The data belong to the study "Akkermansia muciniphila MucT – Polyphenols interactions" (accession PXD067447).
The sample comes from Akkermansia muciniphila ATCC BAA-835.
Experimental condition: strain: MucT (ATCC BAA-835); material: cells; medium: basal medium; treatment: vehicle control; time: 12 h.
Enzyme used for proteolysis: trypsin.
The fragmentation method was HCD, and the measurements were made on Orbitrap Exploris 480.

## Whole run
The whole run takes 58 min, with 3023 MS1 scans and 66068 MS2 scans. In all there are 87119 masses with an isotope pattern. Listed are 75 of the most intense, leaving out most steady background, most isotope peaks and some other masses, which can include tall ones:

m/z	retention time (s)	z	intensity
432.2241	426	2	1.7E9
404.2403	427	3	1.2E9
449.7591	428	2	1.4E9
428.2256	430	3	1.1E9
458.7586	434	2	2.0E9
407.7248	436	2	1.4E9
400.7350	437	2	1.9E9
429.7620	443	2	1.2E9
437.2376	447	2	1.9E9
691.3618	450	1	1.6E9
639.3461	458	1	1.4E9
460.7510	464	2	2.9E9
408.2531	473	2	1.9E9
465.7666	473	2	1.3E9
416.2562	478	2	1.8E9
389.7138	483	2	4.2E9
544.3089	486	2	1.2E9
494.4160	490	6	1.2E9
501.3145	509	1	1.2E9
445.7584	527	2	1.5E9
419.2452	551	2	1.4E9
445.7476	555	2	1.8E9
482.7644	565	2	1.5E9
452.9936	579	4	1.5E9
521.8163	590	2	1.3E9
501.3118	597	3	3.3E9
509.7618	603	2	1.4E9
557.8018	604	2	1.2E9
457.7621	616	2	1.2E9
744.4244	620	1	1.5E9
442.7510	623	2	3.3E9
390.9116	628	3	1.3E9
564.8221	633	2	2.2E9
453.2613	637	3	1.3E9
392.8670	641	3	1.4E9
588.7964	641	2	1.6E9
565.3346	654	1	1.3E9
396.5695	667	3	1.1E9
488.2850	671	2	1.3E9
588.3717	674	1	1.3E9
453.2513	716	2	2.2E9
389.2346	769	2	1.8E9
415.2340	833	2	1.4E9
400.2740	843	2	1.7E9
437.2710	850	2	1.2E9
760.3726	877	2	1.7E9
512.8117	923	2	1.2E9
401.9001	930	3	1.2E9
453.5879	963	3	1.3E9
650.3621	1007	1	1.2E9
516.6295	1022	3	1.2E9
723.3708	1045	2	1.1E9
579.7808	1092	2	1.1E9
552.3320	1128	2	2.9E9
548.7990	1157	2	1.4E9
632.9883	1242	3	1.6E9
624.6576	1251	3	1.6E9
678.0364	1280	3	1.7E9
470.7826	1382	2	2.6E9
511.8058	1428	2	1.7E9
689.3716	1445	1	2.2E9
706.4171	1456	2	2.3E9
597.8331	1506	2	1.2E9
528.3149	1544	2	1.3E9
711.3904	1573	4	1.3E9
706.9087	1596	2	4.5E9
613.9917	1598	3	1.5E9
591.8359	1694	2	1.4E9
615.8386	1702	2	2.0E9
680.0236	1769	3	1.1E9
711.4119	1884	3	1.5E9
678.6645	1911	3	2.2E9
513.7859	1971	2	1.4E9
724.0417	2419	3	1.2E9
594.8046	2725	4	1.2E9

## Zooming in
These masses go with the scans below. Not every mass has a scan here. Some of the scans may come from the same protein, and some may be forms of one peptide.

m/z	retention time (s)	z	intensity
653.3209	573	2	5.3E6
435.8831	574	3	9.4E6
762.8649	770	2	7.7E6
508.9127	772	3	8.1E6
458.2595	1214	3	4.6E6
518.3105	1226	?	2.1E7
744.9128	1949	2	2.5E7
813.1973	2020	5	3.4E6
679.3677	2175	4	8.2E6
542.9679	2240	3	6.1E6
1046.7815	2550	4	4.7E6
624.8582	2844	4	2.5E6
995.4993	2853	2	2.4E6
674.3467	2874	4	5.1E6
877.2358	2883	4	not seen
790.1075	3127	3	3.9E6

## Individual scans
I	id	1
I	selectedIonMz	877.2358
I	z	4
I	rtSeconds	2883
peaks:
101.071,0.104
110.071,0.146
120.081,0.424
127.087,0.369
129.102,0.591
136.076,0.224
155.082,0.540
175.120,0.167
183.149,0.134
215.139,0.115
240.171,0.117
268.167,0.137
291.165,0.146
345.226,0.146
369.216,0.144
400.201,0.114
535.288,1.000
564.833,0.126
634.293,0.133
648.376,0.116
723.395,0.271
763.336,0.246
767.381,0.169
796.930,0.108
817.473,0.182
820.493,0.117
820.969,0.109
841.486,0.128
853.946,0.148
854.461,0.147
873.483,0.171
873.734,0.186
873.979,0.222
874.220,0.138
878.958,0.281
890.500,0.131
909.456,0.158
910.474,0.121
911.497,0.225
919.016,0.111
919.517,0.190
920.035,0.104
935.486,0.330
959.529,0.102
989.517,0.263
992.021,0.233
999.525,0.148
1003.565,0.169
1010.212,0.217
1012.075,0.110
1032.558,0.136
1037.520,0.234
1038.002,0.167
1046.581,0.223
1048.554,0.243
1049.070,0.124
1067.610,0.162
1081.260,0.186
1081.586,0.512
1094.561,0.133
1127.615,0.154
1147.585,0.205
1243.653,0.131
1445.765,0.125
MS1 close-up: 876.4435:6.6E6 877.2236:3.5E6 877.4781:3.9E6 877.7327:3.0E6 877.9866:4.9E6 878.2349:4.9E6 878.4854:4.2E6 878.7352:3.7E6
What each peak is: none
Candidate: none found

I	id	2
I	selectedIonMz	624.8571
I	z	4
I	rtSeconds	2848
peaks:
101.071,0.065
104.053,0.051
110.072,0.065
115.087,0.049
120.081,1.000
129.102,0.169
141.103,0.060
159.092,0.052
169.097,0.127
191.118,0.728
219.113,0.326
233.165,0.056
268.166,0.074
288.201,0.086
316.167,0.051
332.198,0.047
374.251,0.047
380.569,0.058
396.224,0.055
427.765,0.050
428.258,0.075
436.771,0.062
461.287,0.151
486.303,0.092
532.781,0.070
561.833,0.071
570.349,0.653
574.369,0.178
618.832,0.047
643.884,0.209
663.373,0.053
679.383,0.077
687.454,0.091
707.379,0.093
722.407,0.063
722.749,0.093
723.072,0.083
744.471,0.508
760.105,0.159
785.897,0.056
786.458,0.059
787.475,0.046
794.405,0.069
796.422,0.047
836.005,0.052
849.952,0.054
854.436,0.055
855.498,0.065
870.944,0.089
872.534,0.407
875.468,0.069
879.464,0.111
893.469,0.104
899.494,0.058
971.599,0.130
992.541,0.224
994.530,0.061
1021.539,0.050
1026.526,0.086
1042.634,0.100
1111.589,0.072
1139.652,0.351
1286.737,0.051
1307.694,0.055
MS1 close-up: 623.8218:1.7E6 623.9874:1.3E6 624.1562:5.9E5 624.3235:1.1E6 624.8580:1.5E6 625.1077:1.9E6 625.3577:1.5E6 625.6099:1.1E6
What each peak is: 101.071 -> imm Q, 110.072 -> imm H, 120.081 -> imm F, 129.102 -> y1-H2O, 141.103 -> int(PA-CO), 169.097 -> int(PA), 191.118 -> a2, 219.113 -> b2, 268.166 -> int(PAV), 316.167 -> int(FPA), 332.198 -> b3, 374.251 -> y3, 380.569 -> y11+++, 396.224 -> int(PAVQ), 427.765 -> y8-H2O++, 428.258 -> y8-NH3++, 436.771 -> y8++, 461.287 -> y4, 486.303 -> y9++, 561.833 -> y11-NH3++, 570.349 -> y11++, 574.369 -> y5, 643.884 -> y12++, 679.383 -> y19+++, 687.454 -> y6, 722.407 -> y20+++, 744.471 -> y7, 760.105 -> y21+++, 786.458 -> y15++, 836.005 -> y16++, 855.498 -> y8-NH3, 872.534 -> y8, 971.599 -> y9, 1042.634 -> y10, 1111.589 -> b10, 1139.652 -> y21++
Candidate: AFLELDHVSVVFPAVQGLLSARK
Reliability: 99%
Protein: ABC transporter related (Amuc_0672, B2UPX4)

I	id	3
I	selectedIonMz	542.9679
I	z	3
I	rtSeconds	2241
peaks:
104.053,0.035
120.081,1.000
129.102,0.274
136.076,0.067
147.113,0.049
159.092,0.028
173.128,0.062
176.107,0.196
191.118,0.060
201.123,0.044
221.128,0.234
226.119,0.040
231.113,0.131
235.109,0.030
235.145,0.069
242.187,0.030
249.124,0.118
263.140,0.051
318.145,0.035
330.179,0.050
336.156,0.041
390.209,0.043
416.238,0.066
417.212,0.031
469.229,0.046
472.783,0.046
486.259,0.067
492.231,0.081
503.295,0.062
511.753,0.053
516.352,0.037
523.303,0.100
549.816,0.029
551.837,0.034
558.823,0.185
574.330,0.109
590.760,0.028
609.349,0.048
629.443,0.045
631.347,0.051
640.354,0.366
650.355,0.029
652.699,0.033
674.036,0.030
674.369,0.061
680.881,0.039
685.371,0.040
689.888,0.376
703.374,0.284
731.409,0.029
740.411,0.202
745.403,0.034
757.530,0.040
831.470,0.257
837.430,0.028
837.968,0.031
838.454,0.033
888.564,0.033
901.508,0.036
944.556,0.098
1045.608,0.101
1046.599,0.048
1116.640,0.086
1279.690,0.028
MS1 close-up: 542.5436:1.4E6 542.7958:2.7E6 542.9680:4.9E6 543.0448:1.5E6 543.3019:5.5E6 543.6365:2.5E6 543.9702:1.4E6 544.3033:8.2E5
What each peak is: 120.081 -> imm F, 136.076 -> imm Y, 173.128 -> int(TV-CO), 201.123 -> int(TV), 221.128 -> a2, 231.113 -> b2-H2O, 235.109 -> int(YA), 235.145 -> int(VY-CO), 242.187 -> int(LK), 249.124 -> b2, 263.140 -> int(VY), 318.145 -> int(YAT-H2O), 330.179 -> b3-H2O, 336.156 -> int(YAT), 390.209 -> y3, 416.238 -> y7++, 472.783 -> y8++, 503.295 -> y4, 523.303 -> y9++, 549.816 -> y10-H2O++, 558.823 -> y10++, 574.330 -> y5, 631.347 -> y11-H2O++, 640.354 -> y11++, 674.369 -> b12-H2O++, 680.881 -> y12-H2O++, 685.371 -> y6-H2O, 689.888 -> y12++, 703.374 -> y6, 731.409 -> y13-H2O++, 740.411 -> y13++, 831.470 -> y7, 944.556 -> y8, 1045.608 -> y9, 1116.640 -> y10, 1279.690 -> y11
Candidate: FTVYATLKEALQSR
Reliability: 99%
Protein: ABC transporter related (Amuc_0672, B2UPX4)

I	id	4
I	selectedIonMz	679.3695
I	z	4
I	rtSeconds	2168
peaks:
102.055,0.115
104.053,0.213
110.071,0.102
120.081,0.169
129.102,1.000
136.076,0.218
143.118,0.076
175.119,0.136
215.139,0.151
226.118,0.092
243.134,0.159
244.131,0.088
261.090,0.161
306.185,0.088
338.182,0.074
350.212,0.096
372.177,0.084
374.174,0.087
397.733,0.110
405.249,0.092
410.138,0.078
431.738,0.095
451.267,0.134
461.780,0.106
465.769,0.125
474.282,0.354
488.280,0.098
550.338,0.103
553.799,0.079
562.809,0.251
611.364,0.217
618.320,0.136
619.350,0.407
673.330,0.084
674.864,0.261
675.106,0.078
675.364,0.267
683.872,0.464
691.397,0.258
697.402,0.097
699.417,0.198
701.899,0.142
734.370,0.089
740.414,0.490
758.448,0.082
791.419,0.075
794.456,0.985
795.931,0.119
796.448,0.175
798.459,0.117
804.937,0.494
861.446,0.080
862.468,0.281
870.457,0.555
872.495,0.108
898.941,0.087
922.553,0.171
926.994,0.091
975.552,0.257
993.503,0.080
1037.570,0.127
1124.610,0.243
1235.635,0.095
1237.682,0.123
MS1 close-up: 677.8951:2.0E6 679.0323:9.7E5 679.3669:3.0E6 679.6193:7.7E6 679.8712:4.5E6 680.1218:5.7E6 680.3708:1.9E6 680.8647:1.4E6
What each peak is: 102.055 -> imm E, 104.053 -> imm M, 120.081 -> imm F, 136.076 -> imm Y, 175.119 -> y1, 215.139 -> int(EL-CO), 243.134 -> int(EL), 244.131 -> int(DK), 261.090 -> int(ME), 338.182 -> y2, 372.177 -> int(ELE), 374.174 -> int(IME), 397.733 -> y6++, 405.249 -> b3, 431.738 -> b7++, 451.267 -> y3, 461.780 -> y7++, 488.280 -> b8++, 550.338 -> y4, 553.799 -> b9++, 562.809 -> y9++, 618.320 -> b10++, 619.350 -> y10++, 674.864 -> b11++, 675.106 -> parent-NH3++++, 675.364 -> y11-NH3++, 683.872 -> y11++, 697.402 -> y5, 740.414 -> y12++, 794.456 -> y6, 795.931 -> b13++, 804.937 -> y13++, 861.446 -> y14-H2O++, 862.468 -> b7, 870.457 -> y14++, 922.553 -> y7, 926.994 -> y15++, 975.552 -> b8, 1037.570 -> y8, 1124.610 -> y9, 1235.635 -> b10, 1237.682 -> y10
Candidate: KLYKEEAIMELELSDKPFVLYR
Reliability: 99%
Protein: Ribosome hibernation promoting factor (Amuc_0999, B2UQU2)

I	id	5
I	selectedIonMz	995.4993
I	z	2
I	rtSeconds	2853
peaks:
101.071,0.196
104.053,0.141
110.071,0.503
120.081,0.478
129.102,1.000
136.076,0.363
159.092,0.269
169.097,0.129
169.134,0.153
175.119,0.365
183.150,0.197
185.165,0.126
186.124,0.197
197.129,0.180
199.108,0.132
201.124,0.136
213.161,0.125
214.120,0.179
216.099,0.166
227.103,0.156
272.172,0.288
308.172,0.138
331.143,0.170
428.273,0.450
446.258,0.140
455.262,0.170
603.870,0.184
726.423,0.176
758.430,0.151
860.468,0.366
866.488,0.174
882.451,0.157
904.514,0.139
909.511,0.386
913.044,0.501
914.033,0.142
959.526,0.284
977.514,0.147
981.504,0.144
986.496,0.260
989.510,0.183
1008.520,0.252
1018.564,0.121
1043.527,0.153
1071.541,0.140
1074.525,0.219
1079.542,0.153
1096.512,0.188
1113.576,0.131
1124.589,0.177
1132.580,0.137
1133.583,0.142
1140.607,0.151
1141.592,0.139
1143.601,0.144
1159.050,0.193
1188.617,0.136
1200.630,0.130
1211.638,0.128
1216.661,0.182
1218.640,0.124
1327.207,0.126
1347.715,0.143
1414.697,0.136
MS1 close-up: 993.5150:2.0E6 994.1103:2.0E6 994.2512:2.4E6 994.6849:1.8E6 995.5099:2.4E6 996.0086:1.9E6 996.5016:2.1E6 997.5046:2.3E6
What each peak is: 104.053 -> imm M, 175.119 -> y1, 860.468 -> y8, 986.496 -> parent-H2O++, 1347.715 -> y12
Candidate: DDVAELMEKVGLSPSLMR
Reliability: 70%
Could also be: another sequence or form 30%
Protein: ABC transporter related (Amuc_0672, B2UPX4), if the peptide is right

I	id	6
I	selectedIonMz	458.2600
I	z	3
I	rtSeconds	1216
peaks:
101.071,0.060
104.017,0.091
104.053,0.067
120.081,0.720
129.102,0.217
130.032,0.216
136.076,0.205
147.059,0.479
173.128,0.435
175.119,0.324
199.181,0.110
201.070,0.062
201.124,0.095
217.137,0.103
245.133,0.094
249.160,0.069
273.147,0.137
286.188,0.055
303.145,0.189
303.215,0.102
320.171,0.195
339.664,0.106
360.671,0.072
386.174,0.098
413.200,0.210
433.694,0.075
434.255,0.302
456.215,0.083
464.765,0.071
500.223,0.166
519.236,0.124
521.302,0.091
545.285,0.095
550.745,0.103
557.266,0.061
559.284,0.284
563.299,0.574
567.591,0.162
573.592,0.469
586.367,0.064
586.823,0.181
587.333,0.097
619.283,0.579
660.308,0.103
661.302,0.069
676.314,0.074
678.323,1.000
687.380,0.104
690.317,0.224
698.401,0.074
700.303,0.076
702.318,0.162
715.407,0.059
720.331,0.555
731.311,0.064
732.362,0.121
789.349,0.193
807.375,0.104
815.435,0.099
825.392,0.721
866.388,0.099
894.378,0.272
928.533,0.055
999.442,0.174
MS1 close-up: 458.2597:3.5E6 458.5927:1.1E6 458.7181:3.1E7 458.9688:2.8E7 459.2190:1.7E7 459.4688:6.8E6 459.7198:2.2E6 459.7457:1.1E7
What each peak is: 101.071 -> imm Q, 104.053 -> imm M, 173.128 -> a2, 175.119 -> y1, 201.124 -> b2, 464.765 -> y8++, 521.302 -> y9++, 559.284 -> y5, 586.823 -> y10++, 687.380 -> y6, 815.435 -> y7
Candidate: TVMLLQKPTEGR
Reliability: 90%
Protein: ABC transporter related (Amuc_0672, B2UPX4)

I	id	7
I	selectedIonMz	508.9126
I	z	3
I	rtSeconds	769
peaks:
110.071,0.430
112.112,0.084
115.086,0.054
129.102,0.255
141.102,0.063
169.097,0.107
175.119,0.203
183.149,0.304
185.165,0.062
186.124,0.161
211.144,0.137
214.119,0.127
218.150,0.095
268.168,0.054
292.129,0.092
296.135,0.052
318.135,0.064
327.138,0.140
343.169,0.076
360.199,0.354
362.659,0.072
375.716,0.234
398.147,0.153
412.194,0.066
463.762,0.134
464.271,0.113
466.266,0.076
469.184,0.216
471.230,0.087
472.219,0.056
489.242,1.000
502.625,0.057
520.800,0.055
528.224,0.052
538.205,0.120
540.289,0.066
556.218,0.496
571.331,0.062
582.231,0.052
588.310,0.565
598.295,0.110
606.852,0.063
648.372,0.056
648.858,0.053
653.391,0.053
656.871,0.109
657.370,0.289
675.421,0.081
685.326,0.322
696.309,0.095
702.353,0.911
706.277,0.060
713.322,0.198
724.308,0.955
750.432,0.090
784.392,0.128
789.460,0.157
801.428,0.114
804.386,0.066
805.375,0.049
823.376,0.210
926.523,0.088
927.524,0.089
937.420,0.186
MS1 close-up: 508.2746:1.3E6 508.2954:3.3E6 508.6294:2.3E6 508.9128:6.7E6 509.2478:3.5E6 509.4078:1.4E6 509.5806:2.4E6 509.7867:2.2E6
What each peak is: 110.071 -> imm H, 141.102 -> int(PA-CO), 169.097 -> int(PA), 175.119 -> y1, 186.124 -> int(VN-CO), 214.119 -> int(VN), 268.168 -> int(PAV), 296.135 -> int(HAS), 318.135 -> b6-H2O++, 327.138 -> b6++, 343.169 -> y3-NH3, 360.199 -> y3, 362.659 -> b7++, 398.147 -> b3, 412.194 -> b8++, 469.184 -> b4, 471.230 -> y4-H2O, 472.219 -> y4-NH3, 489.242 -> y4, 528.224 -> a5, 538.205 -> b5-H2O, 556.218 -> b5, 588.310 -> y5, 685.326 -> y6-NH3, 696.309 -> a7, 702.353 -> y6, 724.308 -> b7, 784.392 -> y7-NH3, 801.428 -> y7, 823.376 -> b8, 937.420 -> b9
Candidate: MEHASPAVNVENAR
Reliability: 99%
Protein: ABC transporter related (Amuc_1179, B2URB9)

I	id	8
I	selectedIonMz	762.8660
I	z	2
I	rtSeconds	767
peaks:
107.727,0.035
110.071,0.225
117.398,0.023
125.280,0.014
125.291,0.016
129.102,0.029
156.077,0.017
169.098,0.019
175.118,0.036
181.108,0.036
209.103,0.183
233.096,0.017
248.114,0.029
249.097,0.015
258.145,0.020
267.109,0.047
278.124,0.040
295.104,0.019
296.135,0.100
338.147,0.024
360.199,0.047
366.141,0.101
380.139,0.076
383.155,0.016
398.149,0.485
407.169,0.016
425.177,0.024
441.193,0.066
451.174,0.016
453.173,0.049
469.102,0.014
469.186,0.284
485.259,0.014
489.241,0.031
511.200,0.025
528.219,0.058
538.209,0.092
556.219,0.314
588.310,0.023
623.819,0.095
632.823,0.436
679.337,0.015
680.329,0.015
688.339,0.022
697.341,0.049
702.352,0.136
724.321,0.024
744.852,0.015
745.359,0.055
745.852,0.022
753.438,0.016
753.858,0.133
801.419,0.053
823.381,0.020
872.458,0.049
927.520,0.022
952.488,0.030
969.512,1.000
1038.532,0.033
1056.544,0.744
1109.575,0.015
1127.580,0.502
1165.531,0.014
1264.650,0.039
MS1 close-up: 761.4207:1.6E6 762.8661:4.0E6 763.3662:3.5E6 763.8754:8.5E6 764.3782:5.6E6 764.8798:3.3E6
Same neutral mass as scan 7, at another charge and at about the same time. Recurring here: that scan's b5, b8, y1, y3, y4, y5, y6 and y7.
What each peak is: 110.071 -> imm H, 169.098 -> int(PA), 175.118 -> y1, 181.108 -> int(HA-CO), 209.103 -> int(HA), 233.096 -> a2, 249.097 -> int(EH-H2O), 267.109 -> int(EH), 278.124 -> int(HAS-H2O), 296.135 -> int(HAS), 338.147 -> int(EHA), 360.199 -> y3, 380.139 -> b3-H2O, 398.149 -> b3, 425.177 -> int(EHAS), 441.193 -> a4, 451.174 -> b4-H2O, 469.186 -> b4, 485.259 -> y9++, 489.241 -> y4, 538.209 -> b5-H2O, 556.219 -> b5, 588.310 -> y5, 623.819 -> y12-H2O++, 632.823 -> y12++, 688.339 -> y13-H2O++, 697.341 -> y13++, 702.352 -> y6, 753.858 -> parent-H2O++, 801.419 -> y7, 823.381 -> b8, 872.458 -> y8, 952.488 -> y9-NH3, 969.512 -> y9, 1038.532 -> y10-H2O, 1056.544 -> y10, 1109.575 -> y11-H2O, 1127.580 -> y11, 1165.531 -> b11, 1264.650 -> y12
Candidate: MEHASPAVNVENAR
Reliability: 99%
Protein: ABC transporter related (Amuc_1179, B2URB9)

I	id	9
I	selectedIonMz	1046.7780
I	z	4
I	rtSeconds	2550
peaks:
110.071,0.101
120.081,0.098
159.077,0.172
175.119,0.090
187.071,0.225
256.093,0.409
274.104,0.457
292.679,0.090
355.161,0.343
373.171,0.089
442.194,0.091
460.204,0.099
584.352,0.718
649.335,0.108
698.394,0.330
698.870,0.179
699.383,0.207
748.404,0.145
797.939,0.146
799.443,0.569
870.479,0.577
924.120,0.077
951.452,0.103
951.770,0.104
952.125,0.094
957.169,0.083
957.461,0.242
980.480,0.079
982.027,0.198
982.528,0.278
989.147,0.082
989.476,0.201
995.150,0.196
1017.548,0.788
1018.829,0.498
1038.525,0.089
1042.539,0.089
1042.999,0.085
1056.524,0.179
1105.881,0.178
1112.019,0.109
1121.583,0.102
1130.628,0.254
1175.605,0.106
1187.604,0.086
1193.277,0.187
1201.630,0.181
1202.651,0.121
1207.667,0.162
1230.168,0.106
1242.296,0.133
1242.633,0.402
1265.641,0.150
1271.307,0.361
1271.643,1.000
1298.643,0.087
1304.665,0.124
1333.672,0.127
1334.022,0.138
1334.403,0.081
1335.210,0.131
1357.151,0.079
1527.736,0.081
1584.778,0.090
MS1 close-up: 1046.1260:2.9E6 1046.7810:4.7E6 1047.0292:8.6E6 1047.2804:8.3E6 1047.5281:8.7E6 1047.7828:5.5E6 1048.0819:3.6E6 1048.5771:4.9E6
What each peak is: 110.071 -> imm H, 120.081 -> imm F, 159.077 -> a2, 175.119 -> y1, 187.071 -> b2, 256.093 -> b3-H2O, 274.104 -> b3, 292.679 -> y6++, 355.161 -> b4-H2O, 373.171 -> b4, 442.194 -> b5-H2O, 460.204 -> b5, 584.352 -> y6, 698.394 -> y7, 799.443 -> y8, 870.479 -> y9, 957.461 -> b26+++, 982.027 -> y19++, 982.528 -> y19++ M+1, 995.150 -> b27+++, 1017.548 -> y10, 1018.829 -> b28+++, 1042.999 -> b19++, 1056.524 -> b29+++, 1130.628 -> y11, 1193.277 -> y33+++, 1242.296 -> y34+++, 1242.633 -> y34+++ M+1, 1271.307 -> y35+++, 1271.643 -> y35+++ M+1, 1527.736 -> b28++
Candidate: DASVSFSEEDINRYLASSIHPQQHGTLAIFATNPAAGIR
Reliability: 90%
Protein: Uncharacterized protein (Amuc_0352, B2UMY5)

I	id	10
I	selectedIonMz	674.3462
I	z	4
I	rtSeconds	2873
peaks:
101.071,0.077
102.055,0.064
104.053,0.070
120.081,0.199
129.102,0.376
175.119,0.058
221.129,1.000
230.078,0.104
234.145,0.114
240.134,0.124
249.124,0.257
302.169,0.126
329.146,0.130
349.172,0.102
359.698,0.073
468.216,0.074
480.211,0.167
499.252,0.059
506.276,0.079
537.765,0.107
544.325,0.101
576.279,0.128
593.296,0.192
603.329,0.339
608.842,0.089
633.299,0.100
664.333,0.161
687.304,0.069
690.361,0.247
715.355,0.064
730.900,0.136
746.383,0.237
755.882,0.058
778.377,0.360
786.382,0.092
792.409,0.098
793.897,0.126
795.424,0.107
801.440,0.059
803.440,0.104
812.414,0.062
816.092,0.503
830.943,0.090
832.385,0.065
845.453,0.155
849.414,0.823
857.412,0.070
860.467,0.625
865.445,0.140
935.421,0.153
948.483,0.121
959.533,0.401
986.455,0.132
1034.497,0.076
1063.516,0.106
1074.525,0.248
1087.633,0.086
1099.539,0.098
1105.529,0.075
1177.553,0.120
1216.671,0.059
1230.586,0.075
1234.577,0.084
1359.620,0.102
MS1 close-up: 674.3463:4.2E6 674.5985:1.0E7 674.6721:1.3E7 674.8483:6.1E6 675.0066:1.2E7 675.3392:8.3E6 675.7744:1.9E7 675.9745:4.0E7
What each peak is: 101.071 -> imm Q, 102.055 -> imm E, 104.053 -> imm M, 120.081 -> imm F, 175.119 -> y1, 221.129 -> a2, 249.124 -> b2, 302.169 -> y5++, 468.216 -> b8++, 506.276 -> y4, 544.325 -> y10++, 603.329 -> y5, 608.842 -> y11++, 690.361 -> y6, 730.900 -> y13++, 792.409 -> y21+++, 795.424 -> y14++, 803.440 -> y7, 816.092 -> y22+++, 830.943 -> y15++, 860.467 -> y8, 935.421 -> b8, 959.533 -> y9, 1034.497 -> b9, 1087.633 -> y10, 1105.529 -> b10, 1216.671 -> y11, 1234.577 -> b11
Candidate: TFAQTRDDVAELMEKVGLSPSLMR
Reliability: 99%
Protein: ABC transporter related (Amuc_0672, B2UPX4)
Probable co-eluting peptide: GDKFQGLVNDVANALMDSK (3+), giving 234.145 -> y2, 349.172 -> y3, 480.211 -> y4, 576.279 -> b5, 593.296 -> y5, 633.299 -> b6, 664.333 -> y6, 746.383 -> b7, 778.377 -> y7, 845.453 -> b8, 849.414 -> y8, 948.483 -> y9, 1063.516 -> y10, 1074.525 -> b10, 1177.553 -> y11

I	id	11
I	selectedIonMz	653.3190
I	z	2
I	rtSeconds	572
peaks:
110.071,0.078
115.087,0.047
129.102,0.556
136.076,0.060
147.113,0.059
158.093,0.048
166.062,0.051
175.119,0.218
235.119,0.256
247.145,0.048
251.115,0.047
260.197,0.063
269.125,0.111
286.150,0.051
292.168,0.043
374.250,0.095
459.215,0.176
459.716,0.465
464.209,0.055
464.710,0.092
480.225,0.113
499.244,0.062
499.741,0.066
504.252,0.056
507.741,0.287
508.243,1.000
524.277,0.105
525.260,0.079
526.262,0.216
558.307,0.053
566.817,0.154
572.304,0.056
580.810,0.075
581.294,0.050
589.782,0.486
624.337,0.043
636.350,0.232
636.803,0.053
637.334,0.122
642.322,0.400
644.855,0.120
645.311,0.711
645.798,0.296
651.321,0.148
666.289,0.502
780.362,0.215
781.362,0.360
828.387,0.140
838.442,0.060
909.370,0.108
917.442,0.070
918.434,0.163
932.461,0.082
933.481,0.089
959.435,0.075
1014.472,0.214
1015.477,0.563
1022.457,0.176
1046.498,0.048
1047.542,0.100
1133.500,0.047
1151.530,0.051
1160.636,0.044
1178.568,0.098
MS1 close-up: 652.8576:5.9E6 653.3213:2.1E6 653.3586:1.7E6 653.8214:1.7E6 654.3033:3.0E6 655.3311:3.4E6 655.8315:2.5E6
What each peak is: 110.071 -> imm H, 136.076 -> imm Y, 158.093 -> y1-NH3, 175.119 -> y1, 286.150 -> y2-NH3, 292.168 -> b2, 459.215 -> y8++, 504.252 -> y5, 507.741 -> y9++, 651.321 -> y6, 780.362 -> y7, 1014.472 -> y9
Candidate: KYPHEFSGGQR
Reliability: 90%
Protein: ABC transporter related (Amuc_0672, B2UPX4)

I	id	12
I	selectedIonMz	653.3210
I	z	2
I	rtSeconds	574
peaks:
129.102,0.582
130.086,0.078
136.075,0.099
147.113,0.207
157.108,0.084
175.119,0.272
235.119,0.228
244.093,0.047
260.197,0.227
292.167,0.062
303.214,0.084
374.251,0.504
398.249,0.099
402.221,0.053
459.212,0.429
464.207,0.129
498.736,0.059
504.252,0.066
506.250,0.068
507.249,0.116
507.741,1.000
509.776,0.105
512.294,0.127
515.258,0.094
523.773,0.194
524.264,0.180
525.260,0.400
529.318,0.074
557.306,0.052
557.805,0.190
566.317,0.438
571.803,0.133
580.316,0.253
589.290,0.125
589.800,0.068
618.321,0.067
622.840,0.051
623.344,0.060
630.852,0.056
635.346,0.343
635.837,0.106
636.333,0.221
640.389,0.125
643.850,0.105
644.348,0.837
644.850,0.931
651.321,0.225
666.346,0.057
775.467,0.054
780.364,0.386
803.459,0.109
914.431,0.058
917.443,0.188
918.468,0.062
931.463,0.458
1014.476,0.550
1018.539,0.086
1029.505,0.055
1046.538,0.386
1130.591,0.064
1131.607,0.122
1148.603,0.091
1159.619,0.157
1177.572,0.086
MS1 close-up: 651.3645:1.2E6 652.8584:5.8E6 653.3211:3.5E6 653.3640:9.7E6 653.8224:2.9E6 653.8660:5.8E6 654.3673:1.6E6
The same precursor as scan 11 and at about the same time. Recurring here: that scan's b2, y1, y5, y6, y7, y8++, y9 and y9++.
What each peak is: 136.075 -> imm Y, 157.108 -> y1-H2O, 175.119 -> y1, 292.167 -> b2, 459.212 -> y8++, 498.736 -> y9-H2O++, 504.252 -> y5, 507.741 -> y9++, 651.321 -> y6, 780.364 -> y7, 1014.476 -> y9
Candidate: KYPHEFSGGQR
Reliability: 99%
Protein: ABC transporter related (Amuc_0672, B2UPX4)
Probable co-eluting peptide: RLQNKYNELK (2+), giving 147.113 -> y1, 260.197 -> y2, 398.249 -> b3, 512.294 -> b4, 640.389 -> b5, 666.346 -> y5, 1046.538 -> b8, 1159.619 -> b9

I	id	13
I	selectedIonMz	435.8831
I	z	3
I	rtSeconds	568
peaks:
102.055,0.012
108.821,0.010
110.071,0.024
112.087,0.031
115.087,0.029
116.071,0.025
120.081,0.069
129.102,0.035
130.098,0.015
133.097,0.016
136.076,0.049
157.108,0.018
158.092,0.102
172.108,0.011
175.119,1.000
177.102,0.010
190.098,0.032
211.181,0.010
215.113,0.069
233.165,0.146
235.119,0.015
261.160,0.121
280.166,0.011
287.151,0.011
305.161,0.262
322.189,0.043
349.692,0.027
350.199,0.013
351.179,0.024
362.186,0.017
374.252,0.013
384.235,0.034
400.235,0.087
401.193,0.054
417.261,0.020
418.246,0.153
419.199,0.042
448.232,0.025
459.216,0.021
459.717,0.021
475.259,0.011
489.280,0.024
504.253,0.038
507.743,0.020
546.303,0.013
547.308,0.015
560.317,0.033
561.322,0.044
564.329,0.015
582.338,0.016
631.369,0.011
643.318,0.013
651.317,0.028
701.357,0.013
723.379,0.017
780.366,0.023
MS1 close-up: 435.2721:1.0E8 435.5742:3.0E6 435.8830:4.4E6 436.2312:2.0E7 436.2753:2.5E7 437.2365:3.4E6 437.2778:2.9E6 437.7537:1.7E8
Same neutral mass as scan 12, at another charge and at about the same time. Recurring here: that scan's y1, y5, y6, y7, y8++ and y9++.
What each peak is: 102.055 -> imm E, 110.071 -> imm H, 112.087 -> imm R-NH3, 120.081 -> imm F, 136.076 -> imm Y, 157.108 -> y1-H2O, 158.092 -> y1-NH3, 175.119 -> y1, 235.119 -> int(PH), 459.216 -> y8++, 459.717 -> y8++ M+1, 504.253 -> y5, 507.743 -> y9++, 651.317 -> y6, 780.366 -> y7
Candidate: KYPHEFSGGQR
Reliability: 99%
Protein: ABC transporter related (Amuc_0672, B2UPX4)

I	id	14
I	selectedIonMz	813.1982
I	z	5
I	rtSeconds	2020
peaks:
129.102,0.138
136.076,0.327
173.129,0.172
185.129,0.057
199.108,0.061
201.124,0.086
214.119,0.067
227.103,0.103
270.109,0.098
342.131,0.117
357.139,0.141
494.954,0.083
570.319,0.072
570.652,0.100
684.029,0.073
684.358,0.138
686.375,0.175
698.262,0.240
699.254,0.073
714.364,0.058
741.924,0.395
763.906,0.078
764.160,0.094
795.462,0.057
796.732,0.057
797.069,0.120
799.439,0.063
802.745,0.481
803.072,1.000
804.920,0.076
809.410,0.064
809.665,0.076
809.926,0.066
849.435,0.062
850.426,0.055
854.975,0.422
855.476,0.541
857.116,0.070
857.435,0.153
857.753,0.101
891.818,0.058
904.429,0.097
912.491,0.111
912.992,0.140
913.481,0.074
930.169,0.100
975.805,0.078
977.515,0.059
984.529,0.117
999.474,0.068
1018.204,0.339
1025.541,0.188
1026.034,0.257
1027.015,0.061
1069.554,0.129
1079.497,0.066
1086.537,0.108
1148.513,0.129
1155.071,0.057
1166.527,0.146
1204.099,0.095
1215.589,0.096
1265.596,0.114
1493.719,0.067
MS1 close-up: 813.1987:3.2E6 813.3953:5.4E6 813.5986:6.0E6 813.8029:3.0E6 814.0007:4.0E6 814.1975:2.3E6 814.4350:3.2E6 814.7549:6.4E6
What each peak is: 129.102 -> y1-H2O, 136.076 -> imm Y, 270.109 -> int(PGD), 342.131 -> int(PED), 357.139 -> int(PGDS), 494.954 -> y12+++, 570.319 -> y14+++, 570.652 -> y14+++ M+1, 684.029 -> y17+++, 684.358 -> y17+++ M+1, 686.375 -> b6, 741.924 -> y12++, 802.745 -> y21+++, 849.435 -> b7, 854.975 -> y14++, 855.476 -> y14++ M+1, 912.491 -> y15++, 912.992 -> y15++ M+1, 1025.541 -> y17++, 1026.034 -> y17++ M+1, 1079.497 -> b9, 1148.513 -> b10-H2O, 1155.071 -> y20++, 1166.527 -> b10, 1265.596 -> b11, 1493.719 -> b13
Candidate: KLDETVYDDSVLDYPGDSPEDPEPLLIHRESYNLK
Reliability: 90%
Protein: Ribosome hibernation promoting factor (Amuc_0999, B2UQU2)

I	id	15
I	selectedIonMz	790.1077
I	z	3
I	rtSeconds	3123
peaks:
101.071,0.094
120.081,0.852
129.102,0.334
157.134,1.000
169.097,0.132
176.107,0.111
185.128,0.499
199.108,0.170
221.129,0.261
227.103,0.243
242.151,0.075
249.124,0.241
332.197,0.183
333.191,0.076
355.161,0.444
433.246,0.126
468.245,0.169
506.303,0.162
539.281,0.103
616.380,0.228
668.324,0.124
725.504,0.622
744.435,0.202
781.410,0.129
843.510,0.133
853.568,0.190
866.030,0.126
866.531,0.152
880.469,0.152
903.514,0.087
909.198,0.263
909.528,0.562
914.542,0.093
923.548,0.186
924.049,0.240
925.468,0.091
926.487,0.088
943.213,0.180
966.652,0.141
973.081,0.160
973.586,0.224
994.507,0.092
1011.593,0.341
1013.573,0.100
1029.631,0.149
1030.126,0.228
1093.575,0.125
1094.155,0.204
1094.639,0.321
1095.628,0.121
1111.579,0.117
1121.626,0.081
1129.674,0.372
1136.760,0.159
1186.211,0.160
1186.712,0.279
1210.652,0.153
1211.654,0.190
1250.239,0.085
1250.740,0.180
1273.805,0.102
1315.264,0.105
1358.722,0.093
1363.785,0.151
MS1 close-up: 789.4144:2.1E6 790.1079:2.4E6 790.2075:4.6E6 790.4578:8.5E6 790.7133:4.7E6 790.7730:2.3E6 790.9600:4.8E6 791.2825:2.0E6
Against scan 2, this peptide measures about 128.10 Da lighter. Recurring here: that scan's b3 and b10. Shifted by that mass: scan 2's y4 to 333.191 (y3 here), y7 to 616.380 (y6 here), y8 to 744.435 (y7 here), y9 to 843.510 (y8 here), y10 to 914.542 (y9 here).
What each peak is: 101.071 -> imm Q, 120.081 -> imm F, 332.197 -> b3, 333.191 -> y3, 506.303 -> y10++, 616.380 -> y6, 744.435 -> y7, 843.510 -> y8, 914.542 -> y9, 925.468 -> b8, 994.507 -> b9-H2O, 1011.593 -> y10, 1093.575 -> b10-H2O, 1111.579 -> b10, 1210.652 -> b11, 1211.654 -> b11 M+1
Candidate: AFLELDHVSVVFPAVQGLLSAR
Reliability: 90%
Protein: ABC transporter related (Amuc_0672, B2UPX4)
Probable co-eluting peptide: AIFTPEQLAELVDSIKEHGIIQPLIVRK (4+), giving 185.128 -> b2, 433.246 -> b4, 725.504 -> y6, 853.568 -> y7, 966.652 -> y8, 1136.760 -> y10, 1273.805 -> y11

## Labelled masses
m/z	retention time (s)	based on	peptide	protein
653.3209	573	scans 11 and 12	KYPHEFSGGQR	ABC transporter related (B2UPX4)
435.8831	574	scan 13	KYPHEFSGGQR	ABC transporter related (B2UPX4)
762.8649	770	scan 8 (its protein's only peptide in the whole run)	MEHASPAVNVENAR	ABC transporter related (B2URB9) (rests on one peptide)
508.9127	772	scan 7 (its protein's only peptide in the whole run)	MEHASPAVNVENAR	ABC transporter related (B2URB9) (rests on one peptide)
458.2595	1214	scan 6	TVMLLQKPTEGR	ABC transporter related (B2UPX4)
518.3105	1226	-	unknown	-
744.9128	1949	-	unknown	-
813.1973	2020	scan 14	KLDETVYDDSVLDYPGDSPEDPEPLLIHRESYNLK	Ribosome hibernation promoting factor (B2UQU2)
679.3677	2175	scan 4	KLYKEEAIMELELSDKPFVLYR	Ribosome hibernation promoting factor (B2UQU2)
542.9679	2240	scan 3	FTVYATLKEALQSR	ABC transporter related (B2UPX4)
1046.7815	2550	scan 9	DASVSFSEEDINRYLASSIHPQQHGTLAIFATNPAAGIR	Uncharacterized protein (B2UMY5)
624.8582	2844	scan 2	AFLELDHVSVVFPAVQGLLSARK	ABC transporter related (B2UPX4)
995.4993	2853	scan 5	DDVAELMEKVGLSPSLMR (uncertain)	ABC transporter related (B2UPX4), if the peptide is right
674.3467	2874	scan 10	TFAQTRDDVAELMEKVGLSPSLMR	ABC transporter related (B2UPX4)
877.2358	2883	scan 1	unknown	-
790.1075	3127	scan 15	AFLELDHVSVVFPAVQGLLSAR	ABC transporter related (B2UPX4)

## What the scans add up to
- Scans 2, 3, 6, 10, 11, 12, 13 and 15: 6 peptides of ABC transporter related (Amuc_0672, B2UPX4). These scans cover residues 2-24, 60-71, 109-122 and 126-160 of its 261 residues. Scan 5 may belong here too.
- Scans 4 and 14: 2 peptides of Ribosome hibernation promoting factor (Amuc_0999, B2UQU2). These scans cover residues 114-170 of its 197 residues.